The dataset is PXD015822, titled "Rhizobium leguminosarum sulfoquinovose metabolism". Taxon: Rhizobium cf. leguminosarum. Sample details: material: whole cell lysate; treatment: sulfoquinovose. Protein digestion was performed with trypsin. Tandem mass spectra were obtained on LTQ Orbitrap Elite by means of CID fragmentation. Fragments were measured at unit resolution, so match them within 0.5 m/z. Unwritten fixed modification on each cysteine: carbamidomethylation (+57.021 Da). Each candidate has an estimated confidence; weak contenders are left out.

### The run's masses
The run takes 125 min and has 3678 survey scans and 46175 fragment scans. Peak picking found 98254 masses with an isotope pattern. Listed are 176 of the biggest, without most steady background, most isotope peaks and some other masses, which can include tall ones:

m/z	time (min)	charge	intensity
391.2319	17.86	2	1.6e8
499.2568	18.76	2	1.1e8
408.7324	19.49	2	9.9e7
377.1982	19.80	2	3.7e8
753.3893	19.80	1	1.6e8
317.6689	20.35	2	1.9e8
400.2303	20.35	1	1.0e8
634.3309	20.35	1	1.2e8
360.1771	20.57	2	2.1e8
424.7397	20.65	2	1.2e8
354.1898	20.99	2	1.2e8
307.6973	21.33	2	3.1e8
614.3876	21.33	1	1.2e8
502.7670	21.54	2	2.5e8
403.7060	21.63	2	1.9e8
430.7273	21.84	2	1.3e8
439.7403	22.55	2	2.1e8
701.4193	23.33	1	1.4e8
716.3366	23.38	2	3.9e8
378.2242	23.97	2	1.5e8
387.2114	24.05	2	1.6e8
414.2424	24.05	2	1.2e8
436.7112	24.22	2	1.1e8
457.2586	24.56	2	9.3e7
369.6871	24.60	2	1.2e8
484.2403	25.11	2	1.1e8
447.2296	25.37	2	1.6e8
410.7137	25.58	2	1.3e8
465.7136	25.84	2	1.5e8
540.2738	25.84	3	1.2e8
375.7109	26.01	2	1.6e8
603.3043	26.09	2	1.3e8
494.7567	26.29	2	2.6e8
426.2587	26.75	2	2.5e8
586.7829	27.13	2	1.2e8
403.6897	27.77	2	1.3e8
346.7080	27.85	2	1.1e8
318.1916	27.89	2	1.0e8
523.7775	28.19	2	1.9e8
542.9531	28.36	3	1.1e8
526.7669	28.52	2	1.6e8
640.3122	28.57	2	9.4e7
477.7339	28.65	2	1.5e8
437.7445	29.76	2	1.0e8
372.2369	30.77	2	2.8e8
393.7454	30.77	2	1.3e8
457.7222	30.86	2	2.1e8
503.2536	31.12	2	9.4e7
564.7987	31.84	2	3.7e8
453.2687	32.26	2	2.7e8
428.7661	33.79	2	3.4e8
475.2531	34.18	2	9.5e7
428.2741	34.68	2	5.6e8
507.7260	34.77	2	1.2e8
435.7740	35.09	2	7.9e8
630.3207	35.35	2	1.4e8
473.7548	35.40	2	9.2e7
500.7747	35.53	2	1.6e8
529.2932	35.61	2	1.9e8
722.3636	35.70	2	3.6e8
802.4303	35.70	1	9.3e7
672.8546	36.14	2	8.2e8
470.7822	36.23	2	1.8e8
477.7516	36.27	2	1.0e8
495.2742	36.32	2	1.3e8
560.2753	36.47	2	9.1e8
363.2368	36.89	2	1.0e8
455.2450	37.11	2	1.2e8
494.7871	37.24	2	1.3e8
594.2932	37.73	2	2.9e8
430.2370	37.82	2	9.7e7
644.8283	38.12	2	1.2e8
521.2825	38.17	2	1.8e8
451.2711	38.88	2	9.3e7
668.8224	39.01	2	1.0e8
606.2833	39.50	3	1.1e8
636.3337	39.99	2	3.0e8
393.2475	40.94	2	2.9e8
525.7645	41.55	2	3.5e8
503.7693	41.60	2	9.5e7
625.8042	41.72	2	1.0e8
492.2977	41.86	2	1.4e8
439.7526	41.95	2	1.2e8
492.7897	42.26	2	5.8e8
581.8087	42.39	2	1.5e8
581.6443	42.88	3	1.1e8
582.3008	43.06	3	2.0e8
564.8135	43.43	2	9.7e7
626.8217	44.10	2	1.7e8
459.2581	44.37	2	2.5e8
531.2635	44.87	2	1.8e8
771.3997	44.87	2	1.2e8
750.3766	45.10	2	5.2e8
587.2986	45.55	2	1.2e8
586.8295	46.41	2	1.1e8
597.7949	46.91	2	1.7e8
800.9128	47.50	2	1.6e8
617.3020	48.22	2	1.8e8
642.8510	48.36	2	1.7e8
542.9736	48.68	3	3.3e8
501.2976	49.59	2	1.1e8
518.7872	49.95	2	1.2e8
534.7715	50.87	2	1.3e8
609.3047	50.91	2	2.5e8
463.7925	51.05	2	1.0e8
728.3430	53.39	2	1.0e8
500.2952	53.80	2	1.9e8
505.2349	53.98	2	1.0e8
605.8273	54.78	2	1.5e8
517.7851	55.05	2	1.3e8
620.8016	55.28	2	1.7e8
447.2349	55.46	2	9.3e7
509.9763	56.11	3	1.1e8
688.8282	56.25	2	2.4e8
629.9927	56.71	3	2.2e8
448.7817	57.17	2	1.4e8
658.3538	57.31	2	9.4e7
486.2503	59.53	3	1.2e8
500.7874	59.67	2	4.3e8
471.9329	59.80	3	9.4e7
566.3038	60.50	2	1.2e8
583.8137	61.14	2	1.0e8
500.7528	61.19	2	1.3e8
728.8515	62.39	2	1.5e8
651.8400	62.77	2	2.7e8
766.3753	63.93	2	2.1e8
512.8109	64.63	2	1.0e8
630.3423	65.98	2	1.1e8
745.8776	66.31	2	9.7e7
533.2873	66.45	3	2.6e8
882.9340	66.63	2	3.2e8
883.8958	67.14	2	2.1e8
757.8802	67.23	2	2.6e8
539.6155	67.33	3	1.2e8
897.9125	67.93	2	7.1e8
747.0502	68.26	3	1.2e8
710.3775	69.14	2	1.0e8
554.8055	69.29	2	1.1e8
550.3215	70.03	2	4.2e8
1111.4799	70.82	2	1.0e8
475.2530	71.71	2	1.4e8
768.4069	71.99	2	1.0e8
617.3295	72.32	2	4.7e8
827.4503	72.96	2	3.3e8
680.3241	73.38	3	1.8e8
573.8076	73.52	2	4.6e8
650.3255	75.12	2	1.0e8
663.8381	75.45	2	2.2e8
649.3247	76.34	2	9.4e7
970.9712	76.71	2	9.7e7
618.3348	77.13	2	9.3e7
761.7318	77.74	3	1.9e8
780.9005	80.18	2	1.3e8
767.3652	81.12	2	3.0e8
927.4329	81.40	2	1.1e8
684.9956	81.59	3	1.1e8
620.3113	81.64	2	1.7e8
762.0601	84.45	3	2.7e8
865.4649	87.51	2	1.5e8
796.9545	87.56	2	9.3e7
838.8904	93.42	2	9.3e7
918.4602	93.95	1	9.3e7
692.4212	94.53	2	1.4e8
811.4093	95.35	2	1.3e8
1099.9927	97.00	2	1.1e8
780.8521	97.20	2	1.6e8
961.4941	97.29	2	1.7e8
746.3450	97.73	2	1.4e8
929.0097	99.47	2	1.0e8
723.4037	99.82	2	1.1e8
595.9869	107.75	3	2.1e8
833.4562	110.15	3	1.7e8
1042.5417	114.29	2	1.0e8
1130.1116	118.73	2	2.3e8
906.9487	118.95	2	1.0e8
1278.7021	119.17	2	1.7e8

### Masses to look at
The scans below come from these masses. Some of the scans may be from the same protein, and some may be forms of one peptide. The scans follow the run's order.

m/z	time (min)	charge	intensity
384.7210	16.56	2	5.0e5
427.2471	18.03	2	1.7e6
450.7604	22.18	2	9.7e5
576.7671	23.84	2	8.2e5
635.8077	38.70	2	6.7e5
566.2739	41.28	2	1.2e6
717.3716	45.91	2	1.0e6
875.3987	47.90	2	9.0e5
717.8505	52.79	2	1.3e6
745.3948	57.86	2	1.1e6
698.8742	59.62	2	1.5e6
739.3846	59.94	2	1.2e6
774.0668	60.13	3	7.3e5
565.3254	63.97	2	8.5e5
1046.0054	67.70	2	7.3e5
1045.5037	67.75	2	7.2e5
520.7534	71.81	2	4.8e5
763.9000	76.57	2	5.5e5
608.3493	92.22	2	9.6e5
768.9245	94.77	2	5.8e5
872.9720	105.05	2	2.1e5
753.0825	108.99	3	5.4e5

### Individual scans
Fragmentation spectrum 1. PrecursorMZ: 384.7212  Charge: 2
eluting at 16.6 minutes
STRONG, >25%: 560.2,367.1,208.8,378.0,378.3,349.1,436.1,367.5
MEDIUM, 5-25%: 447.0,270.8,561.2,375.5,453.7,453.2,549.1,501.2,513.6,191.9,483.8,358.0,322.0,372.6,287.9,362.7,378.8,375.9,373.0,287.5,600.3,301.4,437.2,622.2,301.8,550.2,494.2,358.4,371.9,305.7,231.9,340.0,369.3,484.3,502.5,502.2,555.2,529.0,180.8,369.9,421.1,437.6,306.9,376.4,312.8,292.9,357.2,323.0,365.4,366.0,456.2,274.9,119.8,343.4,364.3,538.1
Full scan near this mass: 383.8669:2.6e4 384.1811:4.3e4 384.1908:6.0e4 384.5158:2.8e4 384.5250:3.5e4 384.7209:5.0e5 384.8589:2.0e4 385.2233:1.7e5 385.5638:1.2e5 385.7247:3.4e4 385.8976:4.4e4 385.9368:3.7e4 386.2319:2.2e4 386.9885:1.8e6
Peptide: unknown

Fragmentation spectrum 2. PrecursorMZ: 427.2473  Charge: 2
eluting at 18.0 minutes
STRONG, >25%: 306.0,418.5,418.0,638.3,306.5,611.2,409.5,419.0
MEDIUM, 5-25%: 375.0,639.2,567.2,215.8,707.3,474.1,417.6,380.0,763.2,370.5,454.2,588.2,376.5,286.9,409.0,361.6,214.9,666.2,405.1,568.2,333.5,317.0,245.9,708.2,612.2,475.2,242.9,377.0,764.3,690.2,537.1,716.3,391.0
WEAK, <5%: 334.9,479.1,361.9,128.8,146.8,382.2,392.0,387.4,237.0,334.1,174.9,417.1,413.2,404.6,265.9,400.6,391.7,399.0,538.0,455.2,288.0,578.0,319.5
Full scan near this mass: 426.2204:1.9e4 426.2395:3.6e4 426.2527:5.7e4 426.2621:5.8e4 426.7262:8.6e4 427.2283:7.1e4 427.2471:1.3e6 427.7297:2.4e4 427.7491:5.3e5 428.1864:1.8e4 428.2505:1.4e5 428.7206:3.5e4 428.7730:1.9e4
Peptide: TNALHAVK
Conf.: firm, 99%
Source protein: Extracellular solute-binding protein (GR204_02110, A0A4Q8ZSW1, Rhizobium leguminosarum)
Fragment assignments:
215.8	b2
286.9	b3
376.5	y7++
418.5	precursor-H2O++
454.2	y4
455.2	y4 isotope
537.1	b5
567.2	y5
568.2	y5 isotope
638.3	y6
639.2	y6 isotope
690.2	b7-NH3
707.3	b7
708.2	b7 isotope

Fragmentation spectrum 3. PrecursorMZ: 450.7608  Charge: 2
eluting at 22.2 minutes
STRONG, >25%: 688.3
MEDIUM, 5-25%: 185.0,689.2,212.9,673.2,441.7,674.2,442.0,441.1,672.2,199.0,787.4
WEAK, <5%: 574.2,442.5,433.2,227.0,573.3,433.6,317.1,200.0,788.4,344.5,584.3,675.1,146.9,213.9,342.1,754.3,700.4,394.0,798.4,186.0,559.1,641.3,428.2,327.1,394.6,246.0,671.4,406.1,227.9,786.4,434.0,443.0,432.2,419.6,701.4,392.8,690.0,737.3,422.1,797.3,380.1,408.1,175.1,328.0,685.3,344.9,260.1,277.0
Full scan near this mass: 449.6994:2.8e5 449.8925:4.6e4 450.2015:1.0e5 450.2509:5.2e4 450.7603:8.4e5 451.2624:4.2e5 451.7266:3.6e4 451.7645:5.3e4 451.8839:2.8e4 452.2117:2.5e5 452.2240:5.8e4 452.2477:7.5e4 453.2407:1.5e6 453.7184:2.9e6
Peptide: LVNQEGLK
Conf.: good, 85%
Source protein: Extracellular solute-binding protein (GR204_02110, A0A4Q8ZSW1, Rhizobium leguminosarum)
Fragment assignments:
146.9	y1
185.0	a2
212.9	b2
317.1	y3
344.5	y6++
441.7	precursor-H2O++
574.2	y5
584.3	b5
688.3	y6
689.2	y6 isotope
754.3	b7
787.4	y7
788.4	y7 isotope

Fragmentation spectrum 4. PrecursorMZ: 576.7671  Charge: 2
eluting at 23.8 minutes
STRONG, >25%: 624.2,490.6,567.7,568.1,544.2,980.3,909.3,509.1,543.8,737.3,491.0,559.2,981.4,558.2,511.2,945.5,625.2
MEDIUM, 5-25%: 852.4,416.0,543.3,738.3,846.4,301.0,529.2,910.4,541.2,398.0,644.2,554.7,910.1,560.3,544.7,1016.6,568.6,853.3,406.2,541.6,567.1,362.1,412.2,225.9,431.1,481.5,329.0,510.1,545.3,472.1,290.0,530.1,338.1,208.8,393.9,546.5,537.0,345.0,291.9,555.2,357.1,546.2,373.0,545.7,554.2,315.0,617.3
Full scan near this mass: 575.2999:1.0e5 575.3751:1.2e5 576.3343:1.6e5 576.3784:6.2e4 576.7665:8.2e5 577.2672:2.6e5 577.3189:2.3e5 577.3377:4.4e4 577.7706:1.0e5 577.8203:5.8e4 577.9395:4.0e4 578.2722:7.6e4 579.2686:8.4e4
Peptide: ATAGDIDGNYR
Conf.: firm, 99%
Source protein: Polysaccharidase (A4U53_26475, A0A179BKA5, Rhizobium leguminosarum)
Fragment assignments:
225.9	b3-H2O
301.0	b4
338.1	y2
398.0	b5-H2O
416.0	b5
490.6	y9++
509.1	y4
510.1	y4 isotope
511.2	b6-H2O
529.2	b6
530.1	b6 isotope
541.2	y10++
567.7	precursor-H2O++
624.2	y5
625.2	y5 isotope
644.2	b7
737.3	y6
738.3	y6 isotope
852.4	y7
853.3	y7 isotope
909.3	y8
980.3	y9
981.4	y9 isotope

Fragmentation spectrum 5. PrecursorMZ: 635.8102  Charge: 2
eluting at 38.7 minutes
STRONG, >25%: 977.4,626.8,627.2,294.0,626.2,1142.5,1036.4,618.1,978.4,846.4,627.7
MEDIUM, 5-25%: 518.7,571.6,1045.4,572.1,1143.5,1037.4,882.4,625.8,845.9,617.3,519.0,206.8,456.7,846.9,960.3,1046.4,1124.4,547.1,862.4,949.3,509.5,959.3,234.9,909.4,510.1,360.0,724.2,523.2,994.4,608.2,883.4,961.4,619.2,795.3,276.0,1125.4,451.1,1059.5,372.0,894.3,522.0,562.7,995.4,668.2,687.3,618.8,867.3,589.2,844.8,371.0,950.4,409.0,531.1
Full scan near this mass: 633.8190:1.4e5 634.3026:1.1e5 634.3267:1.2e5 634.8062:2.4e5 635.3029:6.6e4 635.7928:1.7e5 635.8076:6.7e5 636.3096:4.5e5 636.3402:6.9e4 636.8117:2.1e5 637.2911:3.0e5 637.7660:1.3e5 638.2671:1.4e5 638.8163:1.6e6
Peptide: KPYSAWEDFK
Conf.: firm, 99%
Source protein: Extracellular solute-binding protein (GR204_02110, A0A4Q8ZSW1, Rhizobium leguminosarum)
Fragment assignments:
294.0	y2
372.0	b3-NH3
409.0	y3
523.2	y8++
547.1	b5
571.6	y9++
626.8	precursor-H2O++
724.2	y5
795.3	y6
862.4	b7
882.4	y7
883.4	y7 isotope
949.3	a8
959.3	b8-H2O
960.3	b8-NH3
961.4	b8-NH3 isotope
977.4	b8
978.4	b8 isotope
1045.4	y8
1046.4	y8 isotope
1124.4	b9
1142.5	y9
1143.5	y9 isotope

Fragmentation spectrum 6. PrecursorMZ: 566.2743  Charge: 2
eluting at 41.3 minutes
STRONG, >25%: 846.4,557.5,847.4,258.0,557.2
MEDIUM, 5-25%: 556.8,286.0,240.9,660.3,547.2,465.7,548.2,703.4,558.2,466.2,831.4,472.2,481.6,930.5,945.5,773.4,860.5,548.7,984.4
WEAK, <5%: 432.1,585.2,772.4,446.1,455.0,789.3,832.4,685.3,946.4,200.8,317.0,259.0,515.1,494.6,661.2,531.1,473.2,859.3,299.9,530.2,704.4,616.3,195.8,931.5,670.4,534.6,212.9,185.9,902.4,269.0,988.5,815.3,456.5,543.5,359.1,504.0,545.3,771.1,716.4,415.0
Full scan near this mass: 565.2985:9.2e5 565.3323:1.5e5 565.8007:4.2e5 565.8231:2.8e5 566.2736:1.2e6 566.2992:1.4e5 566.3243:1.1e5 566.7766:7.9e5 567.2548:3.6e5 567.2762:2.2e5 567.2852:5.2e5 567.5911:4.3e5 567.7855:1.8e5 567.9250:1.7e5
Peptide: WVGEIDDAAR
Conf.: firm, 99%
Source protein: Thiamine pyrophosphate-binding protein (A4A59_05515, A0A154I7M9, Rhizobium leguminosarum)
Fragment assignments:
258.0	a2
286.0	b2
432.1	y4
472.2	b4
530.2	y5-NH3
547.2	y5
557.5	precursor-H2O++
585.2	b5
660.3	y6
661.2	y6 isotope
772.4	y7-NH3
789.3	y7
815.3	b7
846.4	y8
847.4	y8 isotope

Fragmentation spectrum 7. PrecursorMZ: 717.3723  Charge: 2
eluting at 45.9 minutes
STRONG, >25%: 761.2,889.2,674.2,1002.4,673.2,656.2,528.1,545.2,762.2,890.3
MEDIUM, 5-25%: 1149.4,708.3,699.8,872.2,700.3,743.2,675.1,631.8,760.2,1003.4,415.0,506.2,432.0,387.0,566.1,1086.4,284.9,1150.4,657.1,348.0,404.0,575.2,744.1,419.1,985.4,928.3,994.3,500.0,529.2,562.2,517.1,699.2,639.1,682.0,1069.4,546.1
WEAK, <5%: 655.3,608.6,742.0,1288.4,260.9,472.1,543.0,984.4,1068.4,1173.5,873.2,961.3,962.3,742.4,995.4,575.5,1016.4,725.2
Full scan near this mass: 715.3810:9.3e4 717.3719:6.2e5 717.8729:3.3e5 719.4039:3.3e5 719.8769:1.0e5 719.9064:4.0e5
Peptide: GNLFLQSPASASNK
Conf.: firm, 99%
Source protein: Polysaccharidase (A4U53_26475, A0A179BKA5, Rhizobium leguminosarum)
Fragment assignments:
260.9	y2
284.9	b3
348.0	y3
404.0	a4
415.0	b4-NH3
419.1	y4
432.0	b4
506.2	y5
517.1	a5
528.1	b5-NH3
529.2	b5-NH3 isotope
545.2	b5
546.1	b5 isotope
566.1	y11-H2O++
575.2	y11++
631.8	y12++
655.3	b6-H2O
656.2	b6-NH3 or y7-H2O
673.2	b6
674.2	y7
675.1	y7 isotope
708.3	precursor-H2O++
743.2	b7-NH3 or y8-H2O
760.2	b7
761.2	y8
762.2	y8 isotope
872.2	y9-NH3
873.2	y9-NH3 isotope
889.2	y9
890.3	y9 isotope
928.3	b9
984.4	y10-H2O
985.4	y10-NH3
1002.4	y10
1003.4	y10 isotope
1068.4	b11-H2O
1069.4	b11-NH3
1086.4	b11
1149.4	y11
1150.4	y11 isotope
1173.5	b12

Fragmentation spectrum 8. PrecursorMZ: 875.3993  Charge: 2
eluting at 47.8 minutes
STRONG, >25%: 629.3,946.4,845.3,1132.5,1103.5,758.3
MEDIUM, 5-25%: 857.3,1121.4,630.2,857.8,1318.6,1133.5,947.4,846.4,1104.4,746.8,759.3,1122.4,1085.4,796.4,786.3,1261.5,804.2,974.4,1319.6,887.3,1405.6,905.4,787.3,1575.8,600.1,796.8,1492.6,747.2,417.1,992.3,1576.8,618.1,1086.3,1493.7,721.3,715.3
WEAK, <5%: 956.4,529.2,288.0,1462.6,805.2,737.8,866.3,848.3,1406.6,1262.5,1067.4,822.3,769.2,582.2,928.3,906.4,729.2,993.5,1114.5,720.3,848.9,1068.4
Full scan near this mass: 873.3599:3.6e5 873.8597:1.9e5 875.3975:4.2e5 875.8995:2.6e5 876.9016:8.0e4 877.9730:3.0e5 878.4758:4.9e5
Peptide: ASVSSGEWTSEPDEIR
Conf.: firm, 99%
Source protein: Polysaccharidase (A4U53_26475, A0A179BKA5, Rhizobium leguminosarum)
Fragment assignments:
417.1	y3
600.1	b7-H2O
618.1	b7
629.3	y5
630.2	y5 isotope
737.8	y13-H2O++
746.8	y13++
758.3	y6
759.3	y6 isotope
786.3	b8-H2O
796.4	y14++
804.2	b8
805.2	b8 isotope
845.3	y7
846.4	y7 isotope
887.3	b9-H2O
905.4	b9
906.4	b9 isotope
928.3	y8-H2O
946.4	y8
947.4	y8 isotope
974.4	b10-H2O
992.3	b10
993.5	b10 isotope
1103.5	b11-H2O
1104.4	b11-H2O isotope
1114.5	y9-H2O
1121.4	b11
1122.4	b11 isotope
1132.5	y9
1133.5	y9 isotope
1261.5	y10
1262.5	y10 isotope
1318.6	y11
1319.6	y11 isotope
1405.6	y12
1406.6	y12 isotope
1462.6	b14
1492.6	y13
1493.7	y13 isotope

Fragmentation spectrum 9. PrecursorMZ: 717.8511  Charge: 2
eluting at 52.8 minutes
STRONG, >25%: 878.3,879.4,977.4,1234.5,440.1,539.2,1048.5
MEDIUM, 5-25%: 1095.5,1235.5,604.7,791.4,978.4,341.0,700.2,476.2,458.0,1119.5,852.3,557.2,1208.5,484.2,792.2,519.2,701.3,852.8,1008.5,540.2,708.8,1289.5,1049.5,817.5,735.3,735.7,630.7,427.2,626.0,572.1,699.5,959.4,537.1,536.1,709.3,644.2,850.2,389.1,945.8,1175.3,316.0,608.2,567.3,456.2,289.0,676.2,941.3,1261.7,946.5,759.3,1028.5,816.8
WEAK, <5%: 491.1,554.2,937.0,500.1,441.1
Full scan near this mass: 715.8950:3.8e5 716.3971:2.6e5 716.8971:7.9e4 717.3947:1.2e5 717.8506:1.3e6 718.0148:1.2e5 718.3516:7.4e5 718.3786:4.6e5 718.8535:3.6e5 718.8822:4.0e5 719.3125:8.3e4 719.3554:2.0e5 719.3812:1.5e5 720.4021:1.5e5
Peptide: TVDAAVSDAESELK
Conf.: firm, 99%
Source protein: Extracellular solute-binding protein (GR204_02110, A0A4Q8ZSW1, Rhizobium leguminosarum)
Fragment assignments:
316.0	b3
389.1	y3
440.1	b5-H2O or y8++
458.0	b5
476.2	y4
539.2	b6-H2O
540.2	b6-H2O isotope
557.2	b6
644.2	b7
676.2	y6
708.8	precursor-H2O++
759.3	b8
791.4	y7
792.2	y7 isotope
878.3	y8
941.3	b10-H2O
977.4	y9
978.4	y9 isotope
1028.5	b11-H2O
1048.5	y10
1049.5	y10 isotope
1119.5	y11
1175.3	b12
1234.5	y12
1235.5	y12 isotope

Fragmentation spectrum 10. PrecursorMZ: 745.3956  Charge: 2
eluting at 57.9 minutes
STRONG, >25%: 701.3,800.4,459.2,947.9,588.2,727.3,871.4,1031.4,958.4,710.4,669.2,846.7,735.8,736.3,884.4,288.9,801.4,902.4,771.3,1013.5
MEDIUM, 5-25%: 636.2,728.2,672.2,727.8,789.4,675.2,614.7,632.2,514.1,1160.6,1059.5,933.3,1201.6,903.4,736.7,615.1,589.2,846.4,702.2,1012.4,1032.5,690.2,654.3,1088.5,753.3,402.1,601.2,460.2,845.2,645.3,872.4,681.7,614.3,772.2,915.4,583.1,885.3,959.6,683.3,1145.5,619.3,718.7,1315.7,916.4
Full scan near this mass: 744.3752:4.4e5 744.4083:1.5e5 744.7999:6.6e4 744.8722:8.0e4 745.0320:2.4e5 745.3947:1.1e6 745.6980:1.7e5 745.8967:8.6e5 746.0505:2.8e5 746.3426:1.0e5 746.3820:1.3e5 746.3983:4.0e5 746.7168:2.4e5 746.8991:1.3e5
Peptide: SLETTSAVIEGINR
Conf.: firm, 99%
Source protein: Alpha-D-ribose 1-methylphosphonate 5-triphosphate diphosphatase (HLI17_06690, A0A7Y2W4U0, Rhizobium laguerreae)
Fragment assignments:
288.9	y2
402.1	y3
459.2	y4
460.2	y4 isotope
514.1	b5-H2O
588.2	y5
589.2	y5 isotope
601.2	b6-H2O
619.3	b6
645.3	y12++
672.2	b7-H2O
683.3	y6-H2O
690.2	b7
701.3	y6
702.2	y6 isotope
736.3	precursor-H2O++
771.3	b8-H2O
772.2	b8-H2O isotope
789.4	b8
800.4	y7
801.4	y7 isotope
871.4	y8
872.4	y8 isotope
884.4	b9-H2O
885.3	b9-H2O isotope
902.4	b9
903.4	b9 isotope
958.4	y9
1013.5	b10-H2O
1031.4	b10
1032.5	b10 isotope
1059.5	y10
1088.5	b11
1160.6	y11
1201.6	b12
1315.7	b13

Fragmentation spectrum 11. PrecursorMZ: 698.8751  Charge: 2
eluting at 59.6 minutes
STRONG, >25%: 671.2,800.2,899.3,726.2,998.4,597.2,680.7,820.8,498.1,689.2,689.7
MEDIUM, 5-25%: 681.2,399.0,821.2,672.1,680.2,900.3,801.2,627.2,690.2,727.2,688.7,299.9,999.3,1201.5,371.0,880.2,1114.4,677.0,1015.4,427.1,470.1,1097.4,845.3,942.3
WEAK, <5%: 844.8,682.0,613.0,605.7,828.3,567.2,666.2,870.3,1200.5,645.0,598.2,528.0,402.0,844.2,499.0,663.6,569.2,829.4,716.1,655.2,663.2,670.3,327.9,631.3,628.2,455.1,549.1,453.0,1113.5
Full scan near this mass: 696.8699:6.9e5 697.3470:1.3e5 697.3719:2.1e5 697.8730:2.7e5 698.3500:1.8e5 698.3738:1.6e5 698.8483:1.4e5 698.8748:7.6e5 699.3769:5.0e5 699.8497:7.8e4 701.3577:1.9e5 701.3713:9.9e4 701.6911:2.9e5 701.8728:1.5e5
Peptide: ADLVVVEPGDINR
Conf.: firm, 99%
Source protein: Alpha-D-ribose 1-methylphosphonate 5-triphosphate diphosphatase (HLI17_06690, A0A7Y2W4U0, Rhizobium laguerreae)
Fragment assignments:
299.9	b3
371.0	a4
399.0	b4
402.0	y3
470.1	a5
498.1	b5
549.1	y10++
569.2	a6
597.2	b6
598.2	b6 isotope
605.7	y11++
663.2	y12++
671.2	y6
672.1	y6 isotope
689.7	precursor-H2O++
726.2	b7
727.2	b7 isotope
800.2	y7
801.2	y7 isotope
880.2	b9
899.3	y8
900.3	y8 isotope
998.4	y9
999.3	y9 isotope
1097.4	y10

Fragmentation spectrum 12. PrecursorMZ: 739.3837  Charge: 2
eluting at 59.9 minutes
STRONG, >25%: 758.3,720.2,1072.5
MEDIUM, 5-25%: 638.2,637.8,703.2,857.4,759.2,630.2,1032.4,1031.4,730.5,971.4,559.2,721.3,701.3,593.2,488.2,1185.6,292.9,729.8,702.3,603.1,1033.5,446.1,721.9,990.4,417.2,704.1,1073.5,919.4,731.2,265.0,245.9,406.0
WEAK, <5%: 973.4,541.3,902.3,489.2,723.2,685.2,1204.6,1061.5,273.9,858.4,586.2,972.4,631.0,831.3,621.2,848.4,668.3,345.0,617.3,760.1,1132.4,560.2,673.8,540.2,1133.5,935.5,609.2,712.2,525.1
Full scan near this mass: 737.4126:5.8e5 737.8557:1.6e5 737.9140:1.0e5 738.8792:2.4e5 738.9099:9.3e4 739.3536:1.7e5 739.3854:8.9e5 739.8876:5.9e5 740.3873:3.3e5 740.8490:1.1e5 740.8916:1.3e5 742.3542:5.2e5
Peptide: YEITNVGAAAALER
Conf.: firm, 99%
Source protein: Alpha-D-ribose 1-methylphosphonate 5-triphosphate diphosphatase (HLI17_06690, A0A7Y2W4U0, Rhizobium laguerreae)
Fragment assignments:
265.0	a2
292.9	b2
406.0	b3
417.2	y3
488.2	y4
541.3	y5-H2O
559.2	y5
560.2	y5 isotope
593.2	a5
603.1	b5-H2O
621.2	b5
630.2	y6
631.0	y6 isotope
701.3	y7
703.2	b6-NH3
704.1	b6-NH3 isotope
720.2	b6
721.3	b6 isotope
730.5	precursor-H2O++
758.3	y8
831.3	b8-NH3
848.4	b8
857.4	y9
858.4	y9 isotope
902.3	b9-NH3
919.4	b9
971.4	y10
973.4	b10-NH3
990.4	b10
1061.5	b11
1072.5	y11
1073.5	y11 isotope
1185.6	y12

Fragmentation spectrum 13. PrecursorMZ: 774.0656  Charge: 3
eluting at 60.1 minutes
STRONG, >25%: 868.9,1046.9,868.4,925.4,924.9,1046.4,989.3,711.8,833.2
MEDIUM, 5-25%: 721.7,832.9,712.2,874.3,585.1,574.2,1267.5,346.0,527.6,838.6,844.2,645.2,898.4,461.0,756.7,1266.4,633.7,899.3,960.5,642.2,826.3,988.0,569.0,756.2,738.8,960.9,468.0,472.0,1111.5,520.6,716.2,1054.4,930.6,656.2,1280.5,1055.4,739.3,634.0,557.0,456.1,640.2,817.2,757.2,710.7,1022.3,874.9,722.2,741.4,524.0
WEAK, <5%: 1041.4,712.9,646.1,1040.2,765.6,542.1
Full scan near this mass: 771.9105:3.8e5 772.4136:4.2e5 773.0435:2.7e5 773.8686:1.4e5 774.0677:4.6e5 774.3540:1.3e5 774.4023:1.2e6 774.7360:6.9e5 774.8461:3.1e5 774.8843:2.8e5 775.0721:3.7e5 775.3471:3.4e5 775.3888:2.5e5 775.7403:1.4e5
Peptide: VEDGAIAEIRPEPVAGAAIDGGGR
Conf.: firm, 99%
Source protein: Alpha-D-ribose 1-methylphosphonate 5-triphosphate diphosphatase (HLI17_06690, A0A7Y2W4U0, Rhizobium laguerreae)
Fragment assignments:
346.0	y4
461.0	y5
472.0	b5
520.6	y12++
527.6	b10++
574.2	y6
585.1	b6 or y13++
633.7	y14++
645.2	y7
646.1	y7 isotope
656.2	b7
711.8	y15++
716.2	y8
738.8	b14++
756.2	y9-NH3
826.3	y10-H2O
833.2	y17++
838.6	b17++
844.2	y10
868.9	y18++
874.3	b18++
898.4	b9
925.4	y19++
930.6	b19++
960.5	y20++
988.0	b20++
989.3	y21++
1040.2	y12
1046.9	y22++
1054.4	b10
1266.4	y14
1280.5	b12

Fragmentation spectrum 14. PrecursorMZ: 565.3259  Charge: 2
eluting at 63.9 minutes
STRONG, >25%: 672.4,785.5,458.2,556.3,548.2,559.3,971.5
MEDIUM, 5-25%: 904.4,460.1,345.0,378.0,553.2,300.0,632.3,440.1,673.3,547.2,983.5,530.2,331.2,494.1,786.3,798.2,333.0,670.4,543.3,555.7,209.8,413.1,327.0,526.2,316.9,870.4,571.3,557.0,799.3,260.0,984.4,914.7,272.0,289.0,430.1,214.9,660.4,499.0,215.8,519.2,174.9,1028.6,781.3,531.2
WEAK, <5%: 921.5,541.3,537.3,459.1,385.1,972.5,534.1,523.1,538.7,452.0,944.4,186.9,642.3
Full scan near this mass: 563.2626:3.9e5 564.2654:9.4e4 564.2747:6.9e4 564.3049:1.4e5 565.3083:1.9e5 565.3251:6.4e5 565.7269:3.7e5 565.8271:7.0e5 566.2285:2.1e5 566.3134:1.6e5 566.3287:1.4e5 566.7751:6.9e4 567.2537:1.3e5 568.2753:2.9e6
Peptide: TGGELIVEALK
Conf.: firm, 99%
Source protein: Thiamine pyrophosphate-binding protein (A4A59_05515, A0A154I7M9, Rhizobium leguminosarum)
Fragment assignments:
260.0	y2
327.0	b4-H2O
331.2	y3
345.0	b4
440.1	b5-H2O
458.2	b5
459.1	b5 isotope
460.1	y4
541.3	y5-H2O
543.3	a6
553.2	b6-H2O
556.3	precursor-H2O++
559.3	y5
571.3	b6
642.3	a7
670.4	b7
672.4	y6
673.3	y6 isotope
781.3	b8-H2O
785.5	y7
799.3	b8
870.4	b9
971.5	y9
972.5	y9 isotope
983.5	b10
984.4	b10 isotope
1028.6	y10

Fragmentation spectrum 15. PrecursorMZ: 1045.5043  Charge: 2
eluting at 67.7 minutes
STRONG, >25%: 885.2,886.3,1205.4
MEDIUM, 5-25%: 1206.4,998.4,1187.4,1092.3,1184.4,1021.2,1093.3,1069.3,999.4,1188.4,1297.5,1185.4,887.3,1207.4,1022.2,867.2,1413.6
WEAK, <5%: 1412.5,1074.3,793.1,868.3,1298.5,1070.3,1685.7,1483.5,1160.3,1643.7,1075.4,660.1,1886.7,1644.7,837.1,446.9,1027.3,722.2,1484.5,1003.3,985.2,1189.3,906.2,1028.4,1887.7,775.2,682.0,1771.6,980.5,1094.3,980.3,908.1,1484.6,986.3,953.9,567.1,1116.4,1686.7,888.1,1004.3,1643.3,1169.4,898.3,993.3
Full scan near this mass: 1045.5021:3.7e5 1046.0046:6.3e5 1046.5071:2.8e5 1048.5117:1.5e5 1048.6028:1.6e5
Peptide: AIGYSDADLDALPQNVQDGK
Conf.: firm, 99%
Source protein: Extracellular solute-binding protein (GR204_02110, A0A4Q8ZSW1, Rhizobium leguminosarum)
Fragment assignments:
446.9	y4
775.2	b8-H2O
793.1	b8
867.2	y8-H2O
885.2	y8
886.3	y8 isotope
906.2	b9
998.4	y9
999.4	y9 isotope
1003.3	b10-H2O
1021.2	b10
1022.2	b10 isotope
1069.3	y10
1070.3	y10 isotope
1074.3	b11-H2O
1075.4	b11-H2O isotope
1092.3	b11
1093.3	b11 isotope
1184.4	y11
1185.4	y11 isotope
1187.4	b12-H2O
1205.4	b12
1206.4	b12 isotope
1297.5	y12
1298.5	y12 isotope
1413.6	b14-NH3
1483.5	y14
1484.5	y14 isotope
1643.7	b16
1644.7	b16 isotope
1685.7	y16
1686.7	y16 isotope
1886.7	b18

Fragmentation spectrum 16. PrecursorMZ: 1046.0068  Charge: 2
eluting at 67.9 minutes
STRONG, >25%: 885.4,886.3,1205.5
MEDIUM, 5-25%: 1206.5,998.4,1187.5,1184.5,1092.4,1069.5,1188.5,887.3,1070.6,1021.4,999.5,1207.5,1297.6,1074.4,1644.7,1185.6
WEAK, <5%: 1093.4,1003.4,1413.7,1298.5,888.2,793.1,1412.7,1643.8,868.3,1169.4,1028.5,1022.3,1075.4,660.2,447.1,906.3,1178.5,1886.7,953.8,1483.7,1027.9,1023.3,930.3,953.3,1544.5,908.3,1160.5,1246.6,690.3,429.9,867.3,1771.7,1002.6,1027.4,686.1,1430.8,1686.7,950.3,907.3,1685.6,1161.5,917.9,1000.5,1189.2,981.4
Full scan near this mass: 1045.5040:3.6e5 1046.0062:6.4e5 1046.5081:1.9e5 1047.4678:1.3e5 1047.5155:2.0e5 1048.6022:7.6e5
Peptide: AIGYSDADLDALPQNVQDGK via the M+1 peak
Conf.: firm, 99%
Source protein: Extracellular solute-binding protein (GR204_02110, A0A4Q8ZSW1, Rhizobium leguminosarum)
Fragment assignments:
447.1	y4
793.1	b8
867.3	y8-H2O
868.3	y8-NH3
885.4	y8
886.3	y8 isotope
906.3	b9
907.3	b9 isotope
953.3	y18++
981.4	y9-NH3
998.4	y9
999.5	y9 isotope
1003.4	b10-H2O
1021.4	b10
1022.3	b10 isotope
1069.5	y10
1070.6	y10 isotope
1074.4	b11-H2O
1075.4	b11-H2O isotope
1092.4	b11
1093.4	b11 isotope
1184.5	y11
1185.6	y11 isotope
1187.5	b12-H2O
1188.5	b12-H2O isotope
1205.5	b12
1206.5	b12 isotope
1297.6	y12
1298.5	y12 isotope
1483.7	y14
1544.5	b15
1643.8	b16
1771.7	b17
1886.7	b18

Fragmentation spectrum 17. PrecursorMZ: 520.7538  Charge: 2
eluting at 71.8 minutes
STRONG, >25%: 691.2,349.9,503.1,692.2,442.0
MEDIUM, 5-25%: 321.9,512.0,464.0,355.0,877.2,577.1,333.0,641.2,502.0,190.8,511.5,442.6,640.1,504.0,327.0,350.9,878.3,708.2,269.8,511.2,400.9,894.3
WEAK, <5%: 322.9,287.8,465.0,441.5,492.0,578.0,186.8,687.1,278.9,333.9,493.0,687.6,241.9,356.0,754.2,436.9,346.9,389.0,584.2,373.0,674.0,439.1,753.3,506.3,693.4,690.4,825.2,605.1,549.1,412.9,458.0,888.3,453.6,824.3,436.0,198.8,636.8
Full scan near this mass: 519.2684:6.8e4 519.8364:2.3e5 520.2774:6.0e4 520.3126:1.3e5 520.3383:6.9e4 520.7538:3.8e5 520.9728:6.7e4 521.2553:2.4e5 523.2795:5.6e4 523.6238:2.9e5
Peptide: YWNIMWK
Conf.: firm, 99%
Source protein: Extracellular solute-binding protein (GR204_02110, A0A4Q8ZSW1, Rhizobium leguminosarum)
Fragment assignments:
321.9	a2
333.0	y2
349.9	b2
350.9	b2 isotope
436.0	a3
464.0	b3 or y3
511.5	precursor-H2O++
549.1	a4
577.1	y4 or b4
691.2	y5
692.2	y5 isotope
708.2	b5
877.2	y6
878.3	y6 isotope
894.3	b6

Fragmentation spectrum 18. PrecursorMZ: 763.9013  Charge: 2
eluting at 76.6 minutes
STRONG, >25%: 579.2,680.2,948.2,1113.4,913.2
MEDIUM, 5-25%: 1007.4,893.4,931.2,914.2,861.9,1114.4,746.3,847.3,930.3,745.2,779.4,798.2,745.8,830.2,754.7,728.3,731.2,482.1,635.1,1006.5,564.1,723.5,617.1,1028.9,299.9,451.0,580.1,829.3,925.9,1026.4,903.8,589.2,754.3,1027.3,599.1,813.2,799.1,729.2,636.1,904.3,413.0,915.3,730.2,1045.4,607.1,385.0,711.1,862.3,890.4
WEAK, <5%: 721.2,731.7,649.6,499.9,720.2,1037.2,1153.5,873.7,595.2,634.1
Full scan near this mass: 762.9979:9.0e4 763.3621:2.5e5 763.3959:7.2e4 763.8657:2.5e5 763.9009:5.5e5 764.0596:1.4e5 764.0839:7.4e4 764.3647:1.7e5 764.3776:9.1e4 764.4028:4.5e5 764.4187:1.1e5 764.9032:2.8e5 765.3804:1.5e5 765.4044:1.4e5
Peptide: NDGSFLNVTPPPLR
Conf.: good, 95%
Lower-ranked matches: NDGSFLNVTPPPIR (speculative, 5%)
I/L variants: identical fragment masses.
Source protein: Polysaccharidase (A4U53_26475, A0A179BKA5, Rhizobium leguminosarum)
Fragment assignments (top candidate):
385.0	y3
482.1	y4
579.2	y5
580.1	y5 isotope
617.1	b6-NH3
634.1	b6
680.2	y6
720.2	a7
731.2	b7-NH3
754.7	precursor-H2O++
779.4	y7
829.3	b8-H2O
830.2	b8-NH3
847.3	b8
893.4	y8
930.3	b9-H2O
931.2	b9-NH3
948.2	b9
1006.5	y9
1045.4	b10
1153.5	y10

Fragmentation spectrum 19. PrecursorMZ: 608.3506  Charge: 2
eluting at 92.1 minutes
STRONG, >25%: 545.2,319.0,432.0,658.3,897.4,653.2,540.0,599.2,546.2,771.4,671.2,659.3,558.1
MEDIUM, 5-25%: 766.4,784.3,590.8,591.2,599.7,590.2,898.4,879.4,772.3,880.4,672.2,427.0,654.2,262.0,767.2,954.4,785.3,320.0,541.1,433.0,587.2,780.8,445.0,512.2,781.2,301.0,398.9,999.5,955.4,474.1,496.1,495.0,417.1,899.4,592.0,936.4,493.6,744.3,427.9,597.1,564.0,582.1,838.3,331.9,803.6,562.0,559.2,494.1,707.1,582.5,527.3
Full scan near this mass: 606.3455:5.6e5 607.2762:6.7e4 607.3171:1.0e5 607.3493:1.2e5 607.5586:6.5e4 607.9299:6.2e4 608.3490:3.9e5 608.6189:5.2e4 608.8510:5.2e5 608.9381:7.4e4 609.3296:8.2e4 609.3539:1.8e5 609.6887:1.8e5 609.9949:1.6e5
Peptide: ESDLLILLGSR
Conf.: firm, 99%
Source protein: Thiamine pyrophosphate-binding protein (A4A59_05515, A0A154I7M9, Rhizobium leguminosarum)
Fragment assignments:
262.0	y2
301.0	y3-H2O
319.0	y3
331.9	b3
417.1	a4
427.0	b4-H2O
432.0	y4
433.0	y4 isotope
445.0	b4
527.3	y5-H2O
540.0	b5-H2O
541.1	b5-H2O isotope
545.2	y5
546.2	y5 isotope
558.1	b5
559.2	b5 isotope
599.2	precursor-H2O++
653.2	b6-H2O
654.2	b6-H2O isotope
658.3	y6
659.3	y6 isotope
671.2	b6
672.2	b6 isotope
766.4	b7-H2O
767.2	b7-H2O isotope
771.4	y7
772.3	y7 isotope
784.3	b7
785.3	b7 isotope
879.4	b8-H2O
897.4	b8
898.4	b8 isotope
936.4	b9-H2O
954.4	b9
955.4	b9 isotope
999.5	y9

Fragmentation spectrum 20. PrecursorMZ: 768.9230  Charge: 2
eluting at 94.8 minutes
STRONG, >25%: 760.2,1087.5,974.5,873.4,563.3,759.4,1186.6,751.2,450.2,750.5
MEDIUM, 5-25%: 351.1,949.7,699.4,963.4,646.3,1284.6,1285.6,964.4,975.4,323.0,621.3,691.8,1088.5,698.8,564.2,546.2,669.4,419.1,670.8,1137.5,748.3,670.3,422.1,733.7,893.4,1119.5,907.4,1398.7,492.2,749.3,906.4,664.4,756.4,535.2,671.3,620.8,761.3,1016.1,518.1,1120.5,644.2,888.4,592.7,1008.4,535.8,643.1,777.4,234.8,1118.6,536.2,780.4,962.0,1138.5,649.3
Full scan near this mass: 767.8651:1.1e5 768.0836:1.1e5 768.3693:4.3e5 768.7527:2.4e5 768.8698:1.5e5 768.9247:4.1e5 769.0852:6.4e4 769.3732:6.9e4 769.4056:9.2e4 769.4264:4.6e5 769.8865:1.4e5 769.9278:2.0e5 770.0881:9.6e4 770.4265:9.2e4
Peptide: PGPVVLTLPEDMLR
Conf.: firm, 99%
Source protein: Thiamine pyrophosphate-binding protein (A4A59_05515, A0A154I7M9, Rhizobium leguminosarum)
Fragment assignments:
351.1	b4
419.1	y3
422.1	a5
450.2	b5
535.2	a6
546.2	b6-NH3
563.3	b6
564.2	b6 isotope
643.1	y11++
646.3	b7-H2O
664.4	b7
691.8	y12++
760.2	y6
761.3	y6 isotope
777.4	b8
873.4	y7
974.5	y8
975.4	y8 isotope
1087.5	y9
1088.5	y9 isotope
1118.6	b11
1186.6	y10
1285.6	y11

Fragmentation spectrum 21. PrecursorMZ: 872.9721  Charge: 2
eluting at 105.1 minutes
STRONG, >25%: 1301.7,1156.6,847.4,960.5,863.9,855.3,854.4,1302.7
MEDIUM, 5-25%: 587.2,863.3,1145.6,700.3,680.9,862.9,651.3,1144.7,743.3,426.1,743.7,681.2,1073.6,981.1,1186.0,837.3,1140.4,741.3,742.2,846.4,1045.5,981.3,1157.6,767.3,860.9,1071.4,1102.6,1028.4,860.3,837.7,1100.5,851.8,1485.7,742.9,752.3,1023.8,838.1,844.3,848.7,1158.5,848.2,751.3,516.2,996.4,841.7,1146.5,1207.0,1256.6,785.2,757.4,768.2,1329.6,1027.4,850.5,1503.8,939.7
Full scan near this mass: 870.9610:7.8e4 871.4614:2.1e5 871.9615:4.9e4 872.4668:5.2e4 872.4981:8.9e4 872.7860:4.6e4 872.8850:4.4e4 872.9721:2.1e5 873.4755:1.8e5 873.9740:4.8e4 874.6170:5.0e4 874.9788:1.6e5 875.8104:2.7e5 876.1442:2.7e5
Peptide: QDSIPMILFIGQVQR
Conf.: firm, 99%
Source protein: Thiamine pyrophosphate-binding protein (A4A59_05515, A0A154I7M9, Rhizobium leguminosarum)
Fragment assignments:
426.1	b4-H2O
587.2	y5
651.3	y11++
700.3	y6
757.4	a7
767.3	b7-H2O
785.2	b7
847.4	y7
848.2	y7 isotope
863.9	precursor-H2O++
960.5	y8
1027.4	b9-H2O
1028.4	b9-NH3
1045.5	b9
1073.6	y9
1301.7	y11
1302.7	y11 isotope

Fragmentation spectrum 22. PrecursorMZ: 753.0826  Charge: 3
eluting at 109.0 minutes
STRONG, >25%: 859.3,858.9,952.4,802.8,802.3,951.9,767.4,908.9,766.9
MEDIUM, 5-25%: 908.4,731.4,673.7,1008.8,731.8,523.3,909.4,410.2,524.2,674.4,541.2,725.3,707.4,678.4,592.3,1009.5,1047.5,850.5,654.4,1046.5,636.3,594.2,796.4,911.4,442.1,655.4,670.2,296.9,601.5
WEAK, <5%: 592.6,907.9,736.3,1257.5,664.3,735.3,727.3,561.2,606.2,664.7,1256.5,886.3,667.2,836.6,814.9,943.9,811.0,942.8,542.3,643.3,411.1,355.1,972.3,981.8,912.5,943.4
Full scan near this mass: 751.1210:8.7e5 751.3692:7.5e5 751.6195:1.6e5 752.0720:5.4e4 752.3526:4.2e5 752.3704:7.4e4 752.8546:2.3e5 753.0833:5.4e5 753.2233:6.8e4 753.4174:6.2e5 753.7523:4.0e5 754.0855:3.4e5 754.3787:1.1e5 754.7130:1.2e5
Peptide: AGLLSVIAADYHPAAFVPGIFK
Conf.: firm, 99%
Source protein: Alpha-D-ribose 1-methylphosphonate 5-triphosphate diphosphatase (HLI17_06690, A0A7Y2W4U0, Rhizobium laguerreae)
Fragment assignments:
355.1	b4
523.3	b6-H2O
541.2	b6
542.3	b6 isotope
592.3	y11++
636.3	b7-H2O
654.4	b7
673.7	y12++
707.4	b8-H2O
725.3	b8
731.4	y13++
767.4	y14++
796.4	b9
802.8	y15++
859.3	y16++
908.9	y17++
911.4	b10
912.5	b10 isotope
952.4	y18++
1008.8	y19++
1046.5	y10

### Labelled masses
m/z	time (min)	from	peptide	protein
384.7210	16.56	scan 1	not assigned	-
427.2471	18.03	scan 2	TNALHAVK	Extracellular solute-binding protein (A0A4Q8ZSW1)
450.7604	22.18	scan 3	LVNQEGLK	Extracellular solute-binding protein (A0A4Q8ZSW1)
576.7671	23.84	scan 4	ATAGDIDGNYR	Polysaccharidase (A0A179BKA5)
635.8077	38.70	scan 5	KPYSAWEDFK	Extracellular solute-binding protein (A0A4Q8ZSW1)
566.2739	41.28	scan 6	WVGEIDDAAR	Thiamine pyrophosphate-binding protein (A0A154I7M9)
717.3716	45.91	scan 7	GNLFLQSPASASNK	Polysaccharidase (A0A179BKA5)
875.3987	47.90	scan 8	ASVSSGEWTSEPDEIR	Polysaccharidase (A0A179BKA5)
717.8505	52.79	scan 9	TVDAAVSDAESELK	Extracellular solute-binding protein (A0A4Q8ZSW1)
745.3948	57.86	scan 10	SLETTSAVIEGINR	Alpha-D-ribose 1-methylphosphonate 5-triphosphate diphosphatase (A0A7Y2W4U0)
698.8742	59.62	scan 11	ADLVVVEPGDINR	Alpha-D-ribose 1-methylphosphonate 5-triphosphate diphosphatase (A0A7Y2W4U0)
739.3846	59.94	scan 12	YEITNVGAAAALER	Alpha-D-ribose 1-methylphosphonate 5-triphosphate diphosphatase (A0A7Y2W4U0)
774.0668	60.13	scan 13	VEDGAIAEIRPEPVAGAAIDGGGR	Alpha-D-ribose 1-methylphosphonate 5-triphosphate diphosphatase (A0A7Y2W4U0)
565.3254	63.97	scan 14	TGGELIVEALK	Thiamine pyrophosphate-binding protein (A0A154I7M9)
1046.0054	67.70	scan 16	AIGYSDADLDALPQNVQDGK via the M+1 peak	Extracellular solute-binding protein (A0A4Q8ZSW1)
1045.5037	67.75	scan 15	AIGYSDADLDALPQNVQDGK	Extracellular solute-binding protein (A0A4Q8ZSW1)
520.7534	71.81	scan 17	YWNIMWK	Extracellular solute-binding protein (A0A4Q8ZSW1)
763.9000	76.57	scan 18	NDGSFLNVTPPPLR	Polysaccharidase (A0A179BKA5)
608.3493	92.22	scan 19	ESDLLILLGSR	Thiamine pyrophosphate-binding protein (A0A154I7M9)
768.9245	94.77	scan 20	PGPVVLTLPEDMLR	Thiamine pyrophosphate-binding protein (A0A154I7M9)
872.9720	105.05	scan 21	QDSIPMILFIGQVQR	Thiamine pyrophosphate-binding protein (A0A154I7M9)
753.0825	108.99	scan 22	AGLLSVIAADYHPAAFVPGIFK	Alpha-D-ribose 1-methylphosphonate 5-triphosphate diphosphatase (A0A7Y2W4U0)

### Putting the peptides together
- Scans 2, 3, 5, 9, 15, 16 and 17: 6 peptides of Extracellular solute-binding protein (GR204_02110, A0A4Q8ZSW1, Rhizobium leguminosarum). These scans cover residues 74-83, 167-186, 295-302, 356-363, 408-414 and 425-438 of its 448 residues.
- Scans 4, 7, 8 and 18: 4 peptides of Polysaccharidase (A4U53_26475, A0A179BKA5, Rhizobium leguminosarum). These scans cover residues 117-130, 266-290 and 297-312 of its 381 residues.
- Scans 6, 14, 19, 20 and 21: 5 peptides of Thiamine pyrophosphate-binding protein (A4A59_05515, A0A154I7M9, Rhizobium leguminosarum). These scans cover residues 4-14, 89-103, 126-135, 152-165 and 264-274 of its 552 residues.
- Scans 10, 11, 12, 13 and 22: 5 peptides of Alpha-D-ribose 1-methylphosphonate 5-triphosphate diphosphatase (HLI17_06690, A0A7Y2W4U0, Rhizobium laguerreae). These scans cover residues 22-45, 109-122, 137-150, 293-314 and 352-364 of its 389 residues.